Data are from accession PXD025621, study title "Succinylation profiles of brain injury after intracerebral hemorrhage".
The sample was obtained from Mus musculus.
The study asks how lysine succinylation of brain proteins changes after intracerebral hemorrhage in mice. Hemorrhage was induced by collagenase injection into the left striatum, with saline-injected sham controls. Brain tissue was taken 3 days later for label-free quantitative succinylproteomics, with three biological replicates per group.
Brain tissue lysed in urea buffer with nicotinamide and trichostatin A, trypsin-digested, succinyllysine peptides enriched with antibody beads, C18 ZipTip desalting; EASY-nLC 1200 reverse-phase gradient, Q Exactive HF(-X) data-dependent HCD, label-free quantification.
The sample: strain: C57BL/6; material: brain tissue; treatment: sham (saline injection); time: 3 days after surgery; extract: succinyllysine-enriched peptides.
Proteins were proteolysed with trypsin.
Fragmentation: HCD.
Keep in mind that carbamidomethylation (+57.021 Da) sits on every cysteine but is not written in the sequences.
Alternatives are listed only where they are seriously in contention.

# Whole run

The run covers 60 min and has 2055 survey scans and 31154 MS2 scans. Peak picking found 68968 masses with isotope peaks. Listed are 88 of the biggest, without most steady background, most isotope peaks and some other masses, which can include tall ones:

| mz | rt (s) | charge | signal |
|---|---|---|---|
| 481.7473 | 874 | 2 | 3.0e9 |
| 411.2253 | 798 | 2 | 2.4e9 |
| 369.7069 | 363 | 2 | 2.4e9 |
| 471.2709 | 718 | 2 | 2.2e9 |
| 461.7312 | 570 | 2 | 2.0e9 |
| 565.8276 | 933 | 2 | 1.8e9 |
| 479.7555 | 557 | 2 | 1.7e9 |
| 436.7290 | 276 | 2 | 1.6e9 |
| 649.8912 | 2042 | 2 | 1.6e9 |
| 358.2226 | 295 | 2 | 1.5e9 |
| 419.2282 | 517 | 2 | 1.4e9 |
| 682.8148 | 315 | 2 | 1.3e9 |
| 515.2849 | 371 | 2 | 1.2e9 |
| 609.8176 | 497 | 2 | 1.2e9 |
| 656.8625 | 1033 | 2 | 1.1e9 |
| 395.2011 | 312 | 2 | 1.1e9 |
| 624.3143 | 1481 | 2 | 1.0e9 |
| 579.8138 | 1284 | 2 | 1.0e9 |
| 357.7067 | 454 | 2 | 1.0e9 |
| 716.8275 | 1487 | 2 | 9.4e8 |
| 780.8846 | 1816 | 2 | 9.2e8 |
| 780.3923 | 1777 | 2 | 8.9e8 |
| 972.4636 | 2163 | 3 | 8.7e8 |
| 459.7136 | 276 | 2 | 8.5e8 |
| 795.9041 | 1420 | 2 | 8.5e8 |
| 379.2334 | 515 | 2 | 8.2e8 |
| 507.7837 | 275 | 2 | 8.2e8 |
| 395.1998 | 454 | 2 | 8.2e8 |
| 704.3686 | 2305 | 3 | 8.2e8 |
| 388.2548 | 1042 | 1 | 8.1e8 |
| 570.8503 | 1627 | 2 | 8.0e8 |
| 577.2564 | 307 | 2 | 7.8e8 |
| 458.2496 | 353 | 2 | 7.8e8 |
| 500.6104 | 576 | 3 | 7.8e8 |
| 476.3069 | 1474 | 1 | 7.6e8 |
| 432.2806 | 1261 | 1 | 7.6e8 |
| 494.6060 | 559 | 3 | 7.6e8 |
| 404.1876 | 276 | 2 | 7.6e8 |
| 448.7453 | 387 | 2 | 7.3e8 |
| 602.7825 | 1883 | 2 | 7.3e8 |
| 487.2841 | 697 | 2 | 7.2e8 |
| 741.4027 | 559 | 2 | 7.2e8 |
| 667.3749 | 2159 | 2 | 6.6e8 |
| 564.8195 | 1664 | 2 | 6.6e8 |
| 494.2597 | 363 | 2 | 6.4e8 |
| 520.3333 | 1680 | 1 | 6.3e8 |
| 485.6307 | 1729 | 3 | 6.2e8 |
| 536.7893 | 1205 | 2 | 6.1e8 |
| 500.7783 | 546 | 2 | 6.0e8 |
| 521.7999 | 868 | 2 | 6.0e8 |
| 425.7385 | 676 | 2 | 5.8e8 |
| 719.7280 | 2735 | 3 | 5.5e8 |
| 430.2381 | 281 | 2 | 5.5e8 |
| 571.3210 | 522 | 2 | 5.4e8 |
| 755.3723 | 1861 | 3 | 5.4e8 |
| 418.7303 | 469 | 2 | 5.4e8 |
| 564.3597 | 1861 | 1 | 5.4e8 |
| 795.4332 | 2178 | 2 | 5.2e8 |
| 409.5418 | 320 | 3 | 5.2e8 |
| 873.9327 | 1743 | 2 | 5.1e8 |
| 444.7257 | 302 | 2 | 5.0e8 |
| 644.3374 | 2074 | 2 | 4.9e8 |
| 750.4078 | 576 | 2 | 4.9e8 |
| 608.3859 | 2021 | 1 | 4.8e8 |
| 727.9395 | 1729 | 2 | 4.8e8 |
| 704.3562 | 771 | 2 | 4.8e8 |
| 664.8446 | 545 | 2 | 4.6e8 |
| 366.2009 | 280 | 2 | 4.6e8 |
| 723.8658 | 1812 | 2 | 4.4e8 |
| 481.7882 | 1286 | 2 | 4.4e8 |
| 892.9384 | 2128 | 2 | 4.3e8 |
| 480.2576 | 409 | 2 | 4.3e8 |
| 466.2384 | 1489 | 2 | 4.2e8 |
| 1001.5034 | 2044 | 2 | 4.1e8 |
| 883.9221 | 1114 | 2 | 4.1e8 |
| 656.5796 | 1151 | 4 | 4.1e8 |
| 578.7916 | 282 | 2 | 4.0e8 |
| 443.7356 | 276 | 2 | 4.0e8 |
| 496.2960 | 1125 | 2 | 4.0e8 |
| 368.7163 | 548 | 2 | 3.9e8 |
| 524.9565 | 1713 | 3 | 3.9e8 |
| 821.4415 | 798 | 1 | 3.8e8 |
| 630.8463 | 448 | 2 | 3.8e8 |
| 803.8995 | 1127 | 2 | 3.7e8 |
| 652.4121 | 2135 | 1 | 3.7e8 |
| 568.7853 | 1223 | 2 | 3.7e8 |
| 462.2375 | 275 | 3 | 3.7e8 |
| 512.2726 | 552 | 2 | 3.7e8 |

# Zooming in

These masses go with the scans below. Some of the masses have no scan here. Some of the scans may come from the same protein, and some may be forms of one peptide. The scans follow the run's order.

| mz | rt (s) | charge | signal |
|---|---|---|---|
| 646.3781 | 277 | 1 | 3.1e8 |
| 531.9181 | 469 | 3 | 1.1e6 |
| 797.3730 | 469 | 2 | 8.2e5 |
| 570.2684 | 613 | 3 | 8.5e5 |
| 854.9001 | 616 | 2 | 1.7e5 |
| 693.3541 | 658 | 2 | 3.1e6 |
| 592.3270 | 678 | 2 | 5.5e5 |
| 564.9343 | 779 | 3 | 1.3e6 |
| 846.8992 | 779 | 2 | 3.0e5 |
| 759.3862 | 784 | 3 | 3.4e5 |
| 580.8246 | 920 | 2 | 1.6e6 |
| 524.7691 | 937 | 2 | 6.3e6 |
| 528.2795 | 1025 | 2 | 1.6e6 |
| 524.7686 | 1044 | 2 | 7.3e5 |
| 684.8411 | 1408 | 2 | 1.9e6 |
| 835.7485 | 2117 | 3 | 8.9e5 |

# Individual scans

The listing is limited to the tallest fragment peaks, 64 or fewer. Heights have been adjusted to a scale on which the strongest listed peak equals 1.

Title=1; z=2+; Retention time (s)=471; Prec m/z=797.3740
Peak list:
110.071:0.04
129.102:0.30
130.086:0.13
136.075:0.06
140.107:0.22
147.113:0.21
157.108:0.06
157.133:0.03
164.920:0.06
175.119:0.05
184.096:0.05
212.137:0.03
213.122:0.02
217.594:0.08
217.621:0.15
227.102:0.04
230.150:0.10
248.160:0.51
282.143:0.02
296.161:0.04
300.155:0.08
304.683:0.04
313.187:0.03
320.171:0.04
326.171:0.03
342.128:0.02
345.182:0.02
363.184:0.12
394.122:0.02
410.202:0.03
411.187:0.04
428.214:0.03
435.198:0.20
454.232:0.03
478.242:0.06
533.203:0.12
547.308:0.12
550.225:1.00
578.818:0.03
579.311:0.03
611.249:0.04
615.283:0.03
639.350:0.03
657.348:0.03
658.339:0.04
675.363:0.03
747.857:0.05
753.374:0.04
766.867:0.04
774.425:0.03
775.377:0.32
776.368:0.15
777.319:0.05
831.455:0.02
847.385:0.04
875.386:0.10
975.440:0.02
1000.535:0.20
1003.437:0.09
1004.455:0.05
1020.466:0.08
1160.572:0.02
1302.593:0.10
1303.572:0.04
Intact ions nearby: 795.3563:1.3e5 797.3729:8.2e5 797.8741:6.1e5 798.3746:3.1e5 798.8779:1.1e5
Matched peaks:
* 147.113 = y1+ +K
* 248.160 = y2+ +T
* 363.184 = y3+ +D
* 320.171 = b2+ +RY
* 435.198 = b3+ +D
* 550.225 = b4+ +D
* 875.386 = b7+ +PEV
* 1003.437 = b8+ +Q
* 129.102 = y1-H2O+
* 130.086 = y1-NH3+
* 230.150 = y2-H2O+
* 533.203 = b4-NH3+
* 227.102 = internal PE
* 326.171 = internal PEV
* 342.128 = internal DPE
* 394.122 = internal YDD
* 454.232 = internal PEVQ
* 136.075 = Imm-Y
Top hit: RYDDPEVQK[Succinyl]DTK [99%]

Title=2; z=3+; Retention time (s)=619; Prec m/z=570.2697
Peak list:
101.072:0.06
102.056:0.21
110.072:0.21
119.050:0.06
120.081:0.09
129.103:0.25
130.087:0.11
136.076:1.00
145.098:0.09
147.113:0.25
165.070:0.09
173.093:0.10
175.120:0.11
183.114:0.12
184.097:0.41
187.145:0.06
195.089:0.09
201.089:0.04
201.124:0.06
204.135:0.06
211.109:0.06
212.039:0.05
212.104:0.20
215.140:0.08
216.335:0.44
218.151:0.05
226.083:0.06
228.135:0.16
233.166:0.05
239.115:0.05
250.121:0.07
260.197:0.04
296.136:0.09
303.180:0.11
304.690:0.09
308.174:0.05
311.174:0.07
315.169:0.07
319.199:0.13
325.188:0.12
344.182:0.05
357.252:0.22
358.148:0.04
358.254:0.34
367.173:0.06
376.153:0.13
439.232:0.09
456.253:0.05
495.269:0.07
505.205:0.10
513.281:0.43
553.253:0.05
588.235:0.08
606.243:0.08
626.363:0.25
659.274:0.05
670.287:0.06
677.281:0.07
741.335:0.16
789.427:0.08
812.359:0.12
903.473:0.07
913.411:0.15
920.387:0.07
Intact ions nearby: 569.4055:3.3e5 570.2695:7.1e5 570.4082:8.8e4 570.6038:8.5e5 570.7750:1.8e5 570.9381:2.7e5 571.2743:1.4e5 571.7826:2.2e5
Matched peaks:
* 147.113 = y1+ +K
* 218.151 = y2+ +A
* 319.199 = y3+ +T
* 456.253 = y4+ +H
* 513.281 = y5+ +G
* 626.363 = y6+ +L
* 789.427 = y7+ +Y
* 903.473 = y8+ +N
* 376.153 = b2+ +M[Oxidation]K[Succinyl]
* 505.205 = b3+ +E
* 606.243 = b4+ +T
* 677.281 = b5+ +A
* 129.103 = y1-H2O+
* 130.087 = y1-NH3+
* 201.124 = y2-NH3+
* 439.232 = y4-NH3+
* 495.269 = y5-H2O+
* 358.148 = b2-H2O+
* 588.235 = b4-H2O+
* 659.274 = b5-H2O+
* 145.098 = internal TA-CO
* 173.093 = internal TA
* 195.089 = internal GH
* 201.089 = internal AE
* 239.115 = internal HT
* 296.136 = internal GHT
* 308.174 = internal LGH
* 367.173 = internal GHTA
* 102.056 = Imm-E
* 110.072 = Imm-H
* 136.076 = Imm-Y
Top hit: M[Oxidation]K[Succinyl]ETAENYLGHTAK [90%]

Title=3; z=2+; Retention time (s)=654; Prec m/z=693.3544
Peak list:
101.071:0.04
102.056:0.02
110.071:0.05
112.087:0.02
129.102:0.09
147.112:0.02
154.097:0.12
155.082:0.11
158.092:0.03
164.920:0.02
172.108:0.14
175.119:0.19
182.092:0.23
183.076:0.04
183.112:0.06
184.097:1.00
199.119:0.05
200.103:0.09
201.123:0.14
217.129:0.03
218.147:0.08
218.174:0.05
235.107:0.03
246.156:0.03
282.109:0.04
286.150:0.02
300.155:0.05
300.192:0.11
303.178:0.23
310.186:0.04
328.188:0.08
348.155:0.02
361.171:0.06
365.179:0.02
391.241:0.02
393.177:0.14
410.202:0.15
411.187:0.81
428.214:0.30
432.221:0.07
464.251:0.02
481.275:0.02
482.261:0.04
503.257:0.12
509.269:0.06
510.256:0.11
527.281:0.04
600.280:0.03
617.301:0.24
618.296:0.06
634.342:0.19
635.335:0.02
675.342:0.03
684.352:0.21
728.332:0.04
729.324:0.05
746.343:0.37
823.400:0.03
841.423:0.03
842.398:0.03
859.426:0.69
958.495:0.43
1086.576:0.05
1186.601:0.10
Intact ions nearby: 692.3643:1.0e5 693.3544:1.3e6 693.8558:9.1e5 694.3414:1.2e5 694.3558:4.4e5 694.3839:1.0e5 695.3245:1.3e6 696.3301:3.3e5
Matched peaks:
* 175.119 = y1+ +R
* 246.156 = y2+ +A
* 303.178 = y3+ +G
* 432.221 = y4+ +E
* 503.257 = y5+ +A
* 617.301 = y6+ +N
* 746.343 = y7+ +E
* 859.426 = y8+ +L
* 958.495 = y9+ +V
* 1186.601 = y10+ +K[Succinyl]
* 200.103 = b2+ +QA
* 428.214 = b3+ +K[Succinyl]
* 527.281 = b4+ +V
* 158.092 = y1-NH3+
* 286.150 = y3-NH3+
* 600.280 = y6-NH3+
* 728.332 = y7-H2O+
* 841.423 = y8-H2O+
* 842.398 = y8-NH3+
* 182.092 = b2-H2O+
* 183.076 = b2-NH3+
* 410.202 = b3-H2O+
* 411.187 = b3-NH3+
* 509.269 = b4-H2O+
* 510.256 = b4-NH3+
* 101.071 = a1+
* 172.108 = a2+
* 684.352 = parent-H2O++
* 300.155 = internal AK[Succinyl]
* 300.192 = internal K[Succinyl]V-CO
* 328.188 = internal K[Succinyl]V
* 102.056 = Imm-E
* 112.087 = Imm-R-NH3
Top hit: QAK[Succinyl]VLENAEGAR [99%]

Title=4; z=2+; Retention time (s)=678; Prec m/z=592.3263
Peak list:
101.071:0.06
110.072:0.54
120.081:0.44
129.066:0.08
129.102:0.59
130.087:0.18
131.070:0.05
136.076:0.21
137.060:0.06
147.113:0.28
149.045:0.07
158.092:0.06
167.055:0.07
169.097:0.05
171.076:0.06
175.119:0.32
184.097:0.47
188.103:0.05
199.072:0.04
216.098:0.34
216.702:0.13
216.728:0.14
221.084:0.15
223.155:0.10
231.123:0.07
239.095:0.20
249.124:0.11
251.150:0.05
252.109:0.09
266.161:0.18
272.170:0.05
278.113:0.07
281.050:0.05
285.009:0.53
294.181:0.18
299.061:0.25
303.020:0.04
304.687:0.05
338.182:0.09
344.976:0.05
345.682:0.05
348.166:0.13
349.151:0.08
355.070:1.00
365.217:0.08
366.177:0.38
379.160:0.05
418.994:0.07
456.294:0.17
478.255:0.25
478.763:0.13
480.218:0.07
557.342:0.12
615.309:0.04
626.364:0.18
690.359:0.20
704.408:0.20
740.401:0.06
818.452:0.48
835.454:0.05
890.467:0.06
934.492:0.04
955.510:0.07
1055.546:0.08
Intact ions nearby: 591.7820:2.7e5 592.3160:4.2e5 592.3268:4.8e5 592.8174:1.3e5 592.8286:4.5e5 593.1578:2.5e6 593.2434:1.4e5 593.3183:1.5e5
Matched peaks:
* 147.113 = y1+ +K
* 294.181 = y2+ +F
* 365.217 = y3+ +A
* 835.454 = y7+
* 1055.546 = y9+ +GY
* 890.467 = b8+
* 129.102 = y1-H2O+
* 130.087 = y1-NH3+
* 169.097 = b2-NH3+
* 101.071 = Imm-Q
* 120.081 = Imm-F
* 136.076 = Imm-Y
Top hit: KGYTQQLAFK [80%]; else something unlisted [20%]

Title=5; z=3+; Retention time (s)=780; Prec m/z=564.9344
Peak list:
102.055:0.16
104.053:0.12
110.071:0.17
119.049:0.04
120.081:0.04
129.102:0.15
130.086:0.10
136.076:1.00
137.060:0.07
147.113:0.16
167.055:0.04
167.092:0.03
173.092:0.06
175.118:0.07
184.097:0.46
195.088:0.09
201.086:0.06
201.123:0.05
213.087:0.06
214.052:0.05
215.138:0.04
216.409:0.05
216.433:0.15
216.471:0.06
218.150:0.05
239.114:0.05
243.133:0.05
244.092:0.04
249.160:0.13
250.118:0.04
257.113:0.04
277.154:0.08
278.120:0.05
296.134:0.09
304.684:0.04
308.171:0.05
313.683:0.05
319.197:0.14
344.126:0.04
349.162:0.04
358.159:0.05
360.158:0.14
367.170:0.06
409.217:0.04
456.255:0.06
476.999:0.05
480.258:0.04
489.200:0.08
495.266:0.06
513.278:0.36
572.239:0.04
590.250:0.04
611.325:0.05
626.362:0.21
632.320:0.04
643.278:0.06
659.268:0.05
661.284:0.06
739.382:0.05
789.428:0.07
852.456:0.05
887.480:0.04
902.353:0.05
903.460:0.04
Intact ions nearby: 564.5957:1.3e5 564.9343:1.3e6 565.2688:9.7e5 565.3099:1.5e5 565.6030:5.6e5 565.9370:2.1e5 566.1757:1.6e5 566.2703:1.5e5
Against scan 2, the neutral mass is about 16.01 Da lighter. Shared peaks include that scan's y1+, y2+, y3+, y4+, y5+, y6+, y7+ and y8+. Moved by the same mass: scan 2's b3+ to 489.200, b4+ to 590.250, b5+ to 661.284.
Matched peaks:
* 147.113 = y1+ +K
* 218.150 = y2+ +A
* 319.197 = y3+ +T
* 456.255 = y4+ +H
* 513.278 = y5+ +G
* 626.362 = y6+ +L
* 313.683 = y6++
* 789.428 = y7+ +Y
* 903.460 = y8+ +N
* 360.158 = b2+ +MK[Succinyl]
* 489.200 = b3+ +E
* 590.250 = b4+ +T
* 661.284 = b5+ +A
* 129.102 = y1-H2O+
* 130.086 = y1-NH3+
* 201.123 = y2-NH3+
* 495.266 = y5-H2O+
* 572.239 = b4-H2O+
* 643.278 = b5-H2O+
* 167.092 = internal GH-CO
* 173.092 = internal TA
* 195.088 = internal GH
* 201.086 = internal AE
* 239.114 = internal HT
* 244.092 = internal EN
* 249.160 = internal YL-CO
* 277.154 = internal YL
* 296.134 = internal GHT
* 308.171 = internal LGH
* 358.159 = internal K[Succinyl]E
* 367.170 = internal GHTA
* 409.217 = internal LGHT
* 102.055 = Imm-E
* 104.053 = Imm-M
* 110.071 = Imm-H
* 136.076 = Imm-Y
Top hit: MK[Succinyl]ETAENYLGHTAK [99%]

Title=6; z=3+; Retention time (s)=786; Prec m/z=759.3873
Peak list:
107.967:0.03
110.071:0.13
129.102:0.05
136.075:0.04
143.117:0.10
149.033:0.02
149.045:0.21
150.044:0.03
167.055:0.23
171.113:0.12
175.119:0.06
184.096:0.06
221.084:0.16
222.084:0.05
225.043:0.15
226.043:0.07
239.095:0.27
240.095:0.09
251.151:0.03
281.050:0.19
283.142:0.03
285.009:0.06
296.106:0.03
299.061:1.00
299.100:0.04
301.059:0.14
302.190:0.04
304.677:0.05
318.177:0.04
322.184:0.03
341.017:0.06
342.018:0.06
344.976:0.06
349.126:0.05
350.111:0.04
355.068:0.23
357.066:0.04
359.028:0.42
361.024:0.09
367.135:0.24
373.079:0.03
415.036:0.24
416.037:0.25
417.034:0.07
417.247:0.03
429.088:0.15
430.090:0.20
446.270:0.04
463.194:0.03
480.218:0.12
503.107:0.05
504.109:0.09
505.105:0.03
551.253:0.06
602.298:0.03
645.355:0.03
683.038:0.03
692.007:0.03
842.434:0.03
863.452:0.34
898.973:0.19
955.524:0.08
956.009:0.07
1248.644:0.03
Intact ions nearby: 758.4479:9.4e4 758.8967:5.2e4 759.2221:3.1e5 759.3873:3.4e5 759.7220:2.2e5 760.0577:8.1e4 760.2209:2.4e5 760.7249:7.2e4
Matched peaks:
* 175.119 = y1+ +R
* 602.298 = y6+
* 863.452 = y16++
* 898.973 = y17++ +A
* 367.135 = b3+ +DNH
* 480.218 = b4+ +L
* 551.253 = b5+ +A
* 349.126 = b3-H2O+
* 350.111 = b3-NH3+
* 463.194 = b4-NH3+
* 110.071 = Imm-H
Top hit: DNHLAPGQQTTLRIEGNQGAR [90%]

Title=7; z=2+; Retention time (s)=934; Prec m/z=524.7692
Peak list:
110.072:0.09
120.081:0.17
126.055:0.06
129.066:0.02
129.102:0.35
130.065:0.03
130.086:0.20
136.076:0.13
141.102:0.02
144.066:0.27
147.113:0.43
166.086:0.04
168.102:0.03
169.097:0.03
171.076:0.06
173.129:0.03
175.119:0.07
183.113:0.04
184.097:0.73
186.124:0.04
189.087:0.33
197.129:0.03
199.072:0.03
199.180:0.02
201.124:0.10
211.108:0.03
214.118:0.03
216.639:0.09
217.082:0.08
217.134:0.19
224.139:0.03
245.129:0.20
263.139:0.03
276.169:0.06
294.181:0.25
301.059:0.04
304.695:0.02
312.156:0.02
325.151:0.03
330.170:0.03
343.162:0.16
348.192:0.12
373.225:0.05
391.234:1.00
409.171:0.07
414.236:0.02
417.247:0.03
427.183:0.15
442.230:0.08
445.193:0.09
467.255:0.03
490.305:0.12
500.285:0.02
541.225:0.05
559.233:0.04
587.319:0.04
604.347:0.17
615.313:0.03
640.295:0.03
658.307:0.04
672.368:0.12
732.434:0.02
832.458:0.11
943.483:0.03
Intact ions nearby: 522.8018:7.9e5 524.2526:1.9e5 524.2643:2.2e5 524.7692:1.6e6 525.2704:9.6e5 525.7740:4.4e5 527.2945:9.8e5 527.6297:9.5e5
Matched peaks:
* 147.113 = y1+ +K
* 294.181 = y2+ +F
* 391.234 = y3+ +P
* 490.305 = y4+ +V
* 604.347 = y5+ +N
* 832.458 = y6+ +K[Succinyl]
* 467.255 = y7++ +T
* 217.082 = b2+ +DT
* 445.193 = b3+ +K[Succinyl]
* 559.233 = b4+ +N
* 658.307 = b5+ +V
* 129.102 = y1-H2O+
* 130.086 = y1-NH3+
* 276.169 = y2-H2O+
* 373.225 = y3-H2O+
* 587.319 = y5-NH3+
* 199.072 = b2-H2O+
* 427.183 = b3-H2O+
* 541.225 = b4-H2O+
* 640.295 = b5-H2O+
* 189.087 = a2+
* 186.124 = internal NV-CO
* 197.129 = internal VP
* 214.118 = internal NV
* 217.134 = internal PF-CO
* 245.129 = internal PF
* 343.162 = internal K[Succinyl]N
* 442.230 = internal K[Succinyl]NV
* 120.081 = Imm-F
Top hit: DTK[Succinyl]NVPFK [99%]

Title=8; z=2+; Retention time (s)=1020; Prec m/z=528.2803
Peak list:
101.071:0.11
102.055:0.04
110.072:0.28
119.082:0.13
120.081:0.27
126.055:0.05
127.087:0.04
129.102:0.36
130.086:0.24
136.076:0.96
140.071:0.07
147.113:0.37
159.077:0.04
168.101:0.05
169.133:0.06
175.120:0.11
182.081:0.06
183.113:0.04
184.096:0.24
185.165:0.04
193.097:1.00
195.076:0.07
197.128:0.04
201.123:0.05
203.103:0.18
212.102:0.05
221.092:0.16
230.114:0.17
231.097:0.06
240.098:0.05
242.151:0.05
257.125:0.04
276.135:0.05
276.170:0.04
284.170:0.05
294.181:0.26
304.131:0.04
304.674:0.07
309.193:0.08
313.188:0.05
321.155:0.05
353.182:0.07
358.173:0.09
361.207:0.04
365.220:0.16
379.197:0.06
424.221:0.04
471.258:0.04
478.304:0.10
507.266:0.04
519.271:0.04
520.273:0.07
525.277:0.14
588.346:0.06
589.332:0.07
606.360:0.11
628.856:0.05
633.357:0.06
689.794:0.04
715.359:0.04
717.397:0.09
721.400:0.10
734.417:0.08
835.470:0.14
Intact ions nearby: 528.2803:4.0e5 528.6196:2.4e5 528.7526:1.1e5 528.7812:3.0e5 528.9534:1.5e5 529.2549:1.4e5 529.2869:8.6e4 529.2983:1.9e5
Matched peaks:
* 147.113 = y1+ +K
* 294.181 = y2+ +F
* 365.220 = y3+ +A
* 478.304 = y4+ +L
* 606.360 = y5+ +Q
* 734.417 = y6+ +Q
* 835.470 = y7+ +T
* 221.092 = b2+ +GY
* 129.102 = y1-H2O+
* 130.086 = y1-NH3+
* 276.170 = y2-H2O+
* 589.332 = y5-NH3+
* 717.397 = y6-NH3+
* 304.131 = b3-H2O+
* 193.097 = a2+
* 519.271 = parent-H2O++
* 212.102 = internal TQ-H2O
* 230.114 = internal TQ
* 242.151 = internal QL
* 257.125 = internal QQ
* 313.188 = internal QLA
* 358.173 = internal TQQ
* 471.258 = internal TQQL
* 101.071 = Imm-Q
* 120.081 = Imm-F
* 136.076 = Imm-Y
Top hit: GYTQQLAFK [99%]

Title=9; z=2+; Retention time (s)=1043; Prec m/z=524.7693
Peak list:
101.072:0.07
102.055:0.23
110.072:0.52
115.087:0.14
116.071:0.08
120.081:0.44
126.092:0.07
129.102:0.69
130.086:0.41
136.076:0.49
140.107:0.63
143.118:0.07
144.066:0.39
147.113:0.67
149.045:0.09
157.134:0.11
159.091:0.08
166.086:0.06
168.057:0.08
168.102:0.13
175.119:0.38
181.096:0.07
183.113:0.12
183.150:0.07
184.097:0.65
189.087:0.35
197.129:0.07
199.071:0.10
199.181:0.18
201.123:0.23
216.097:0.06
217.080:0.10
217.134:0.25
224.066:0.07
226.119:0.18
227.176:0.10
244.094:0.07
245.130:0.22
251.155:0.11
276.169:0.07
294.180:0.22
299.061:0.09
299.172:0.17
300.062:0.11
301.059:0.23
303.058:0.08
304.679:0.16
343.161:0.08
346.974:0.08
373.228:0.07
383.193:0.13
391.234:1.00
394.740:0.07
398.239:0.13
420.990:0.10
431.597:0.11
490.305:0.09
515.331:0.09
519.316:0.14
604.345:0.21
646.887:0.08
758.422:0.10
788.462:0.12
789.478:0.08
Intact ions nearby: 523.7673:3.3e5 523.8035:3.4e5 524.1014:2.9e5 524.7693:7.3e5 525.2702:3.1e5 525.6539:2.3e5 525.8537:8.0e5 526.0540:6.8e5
Same precursor as scan 7, but 2 min later. Shared peaks include scan 7's b2+, y1+, y2+, y3+, y4+ and y5+.
Matched peaks:
* 147.113 = y1+ +K
* 294.180 = y2+ +F
* 391.234 = y3+ +P
* 490.305 = y4+ +V
* 604.345 = y5+ +N
* 217.080 = b2+ +DT
* 129.102 = y1-H2O+
* 130.086 = y1-NH3+
* 276.169 = y2-H2O+
* 199.071 = b2-H2O+
* 189.087 = a2+
* 120.081 = Imm-F
Top hit: DTK[Succinyl]NVPFK [99%]

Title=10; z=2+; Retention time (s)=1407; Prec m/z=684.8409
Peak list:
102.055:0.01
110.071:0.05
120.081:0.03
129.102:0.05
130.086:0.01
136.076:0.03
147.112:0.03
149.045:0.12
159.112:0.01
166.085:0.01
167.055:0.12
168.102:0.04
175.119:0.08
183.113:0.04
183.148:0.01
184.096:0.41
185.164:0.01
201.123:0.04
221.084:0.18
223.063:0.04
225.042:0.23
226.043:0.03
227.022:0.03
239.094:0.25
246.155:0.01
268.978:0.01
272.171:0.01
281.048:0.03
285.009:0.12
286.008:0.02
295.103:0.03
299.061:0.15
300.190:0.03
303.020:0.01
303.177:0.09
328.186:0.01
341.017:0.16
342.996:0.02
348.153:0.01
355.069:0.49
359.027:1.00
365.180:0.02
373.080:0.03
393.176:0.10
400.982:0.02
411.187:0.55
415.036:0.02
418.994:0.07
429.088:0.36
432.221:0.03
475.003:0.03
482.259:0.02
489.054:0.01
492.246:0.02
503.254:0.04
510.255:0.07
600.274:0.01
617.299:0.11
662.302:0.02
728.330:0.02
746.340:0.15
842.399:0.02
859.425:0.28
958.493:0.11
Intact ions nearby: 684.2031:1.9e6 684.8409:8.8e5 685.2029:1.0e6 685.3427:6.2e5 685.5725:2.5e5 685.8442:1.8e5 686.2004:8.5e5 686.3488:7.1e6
Against scan 3, the neutral mass is about 17.03 Da lighter. Shared peaks include that scan's y2+, y3+, y4+, y5+, y6+, y7+, y8+ and y9+. Shifted by that mass: scan 3's b3+ to 411.187, b4+ to 510.255.
Matched peaks:
* 175.119 = y1+ +R
* 246.155 = y2+ +A
* 303.177 = y3+ +G
* 432.221 = y4+ +E
* 503.254 = y5+ +A
* 617.299 = y6+ +N
* 746.340 = y7+ +E
* 859.425 = y8+ +L
* 958.493 = y9+ +V
* 411.187 = b3+ +[Gln->pyro-Glu]-QAK[Succinyl]
* 510.255 = b4+ +V
* 600.274 = y6-NH3+
* 728.330 = y7-H2O+
* 842.399 = y8-NH3+
* 393.176 = b3-H2O+
* 492.246 = b4-H2O+
* 482.259 = a4+
* 102.055 = Imm-E
Top hit: [Gln->pyro-Glu]-QAK[Succinyl]VLENAEGAR [99%]

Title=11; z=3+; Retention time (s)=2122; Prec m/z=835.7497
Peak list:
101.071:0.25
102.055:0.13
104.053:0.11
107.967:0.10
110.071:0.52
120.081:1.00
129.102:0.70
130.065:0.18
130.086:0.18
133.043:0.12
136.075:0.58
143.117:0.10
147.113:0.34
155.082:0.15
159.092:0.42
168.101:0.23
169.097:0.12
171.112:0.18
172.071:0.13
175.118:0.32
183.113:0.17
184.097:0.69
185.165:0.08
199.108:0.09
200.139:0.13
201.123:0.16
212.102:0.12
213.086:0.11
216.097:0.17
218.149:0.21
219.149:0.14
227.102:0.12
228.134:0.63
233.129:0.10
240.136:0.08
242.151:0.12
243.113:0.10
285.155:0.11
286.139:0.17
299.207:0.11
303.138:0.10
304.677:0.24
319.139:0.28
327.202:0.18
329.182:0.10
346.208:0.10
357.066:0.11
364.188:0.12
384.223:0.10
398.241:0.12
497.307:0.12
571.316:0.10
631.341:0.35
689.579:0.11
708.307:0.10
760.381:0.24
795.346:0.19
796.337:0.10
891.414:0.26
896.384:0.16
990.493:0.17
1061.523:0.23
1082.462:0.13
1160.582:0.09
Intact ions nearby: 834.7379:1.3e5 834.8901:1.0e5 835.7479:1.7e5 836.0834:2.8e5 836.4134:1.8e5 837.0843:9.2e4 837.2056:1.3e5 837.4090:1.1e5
Matched peaks:
* 147.113 = y1+ +K
* 218.149 = y2+ +A
* 346.208 = y3+ +Q
* 631.341 = y5+ +GK[Succinyl]
* 760.381 = y6+ +E
* 891.414 = y7+ +M
* 990.493 = y8+ +V
* 1061.523 = y9+ +A
* 228.134 = b3+ +GAV
* 327.202 = b4+ +V
* 384.223 = b5+ +G
* 497.307 = b6+ +I
* 129.102 = y1-H2O+
* 130.086 = y1-NH3+
* 201.123 = y2-NH3+
* 329.182 = y3-NH3+
* 101.071 = a2+
* 200.139 = a3+
* 299.207 = a4+
* 286.139 = internal GID
* 102.055 = Imm-E
* 104.053 = Imm-M
* 133.043 = Imm-C(cam)
Top hit: GAVVGIDLGTTNSCVAVMEGK[Succinyl]QAK [99%]

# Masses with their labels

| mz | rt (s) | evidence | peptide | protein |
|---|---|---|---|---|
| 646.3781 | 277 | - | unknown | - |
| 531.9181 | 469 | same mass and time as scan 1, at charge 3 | RYDDPEVQK[Succinyl]DTK | Hspa9 |
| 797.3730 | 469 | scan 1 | RYDDPEVQK[Succinyl]DTK | Hspa9 |
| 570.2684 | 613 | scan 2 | M[Oxidation]K[Succinyl]ETAENYLGHTAK | Hspa9 |
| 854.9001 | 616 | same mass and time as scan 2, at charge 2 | M[Oxidation]K[Succinyl]ETAENYLGHTAK | Hspa9 |
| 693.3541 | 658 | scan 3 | QAK[Succinyl]VLENAEGAR | Hspa9 |
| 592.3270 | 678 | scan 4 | KGYTQQLAFK (uncertain) | C3, if the peptide is right |
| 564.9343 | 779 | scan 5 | MK[Succinyl]ETAENYLGHTAK | Hspa9 |
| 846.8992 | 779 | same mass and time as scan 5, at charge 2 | MK[Succinyl]ETAENYLGHTAK | Hspa9 |
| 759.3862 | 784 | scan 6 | DNHLAPGQQTTLRIEGNQGAR | C3 |
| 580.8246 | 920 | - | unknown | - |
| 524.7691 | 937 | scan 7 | DTK[Succinyl]NVPFK | Hspa9 |
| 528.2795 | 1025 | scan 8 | GYTQQLAFK | C3 |
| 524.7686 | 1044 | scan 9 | DTK[Succinyl]NVPFK | Hspa9 |
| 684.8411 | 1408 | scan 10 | [Gln->pyro-Glu]-QAK[Succinyl]VLENAEGAR | Hspa9 |
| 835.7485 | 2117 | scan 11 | GAVVGIDLGTTNSCVAVMEGK[Succinyl]QAK | Hspa9 |

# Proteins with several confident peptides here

- Scans 1, 2, 3, 5, 7, 9, 10 and 11: 5 peptides of Stress-70 protein, mitochondrial (Hspa9, P38647). These scans cover residues 53-85, 127-143 and 174-187 of its 679 residues.
- Scans 6 and 8: 2 peptides of Complement C3 (C3, P01027). These scans cover residues 571-591 and 1052-1060 of its 1663 residues. Scan 4 may belong here too.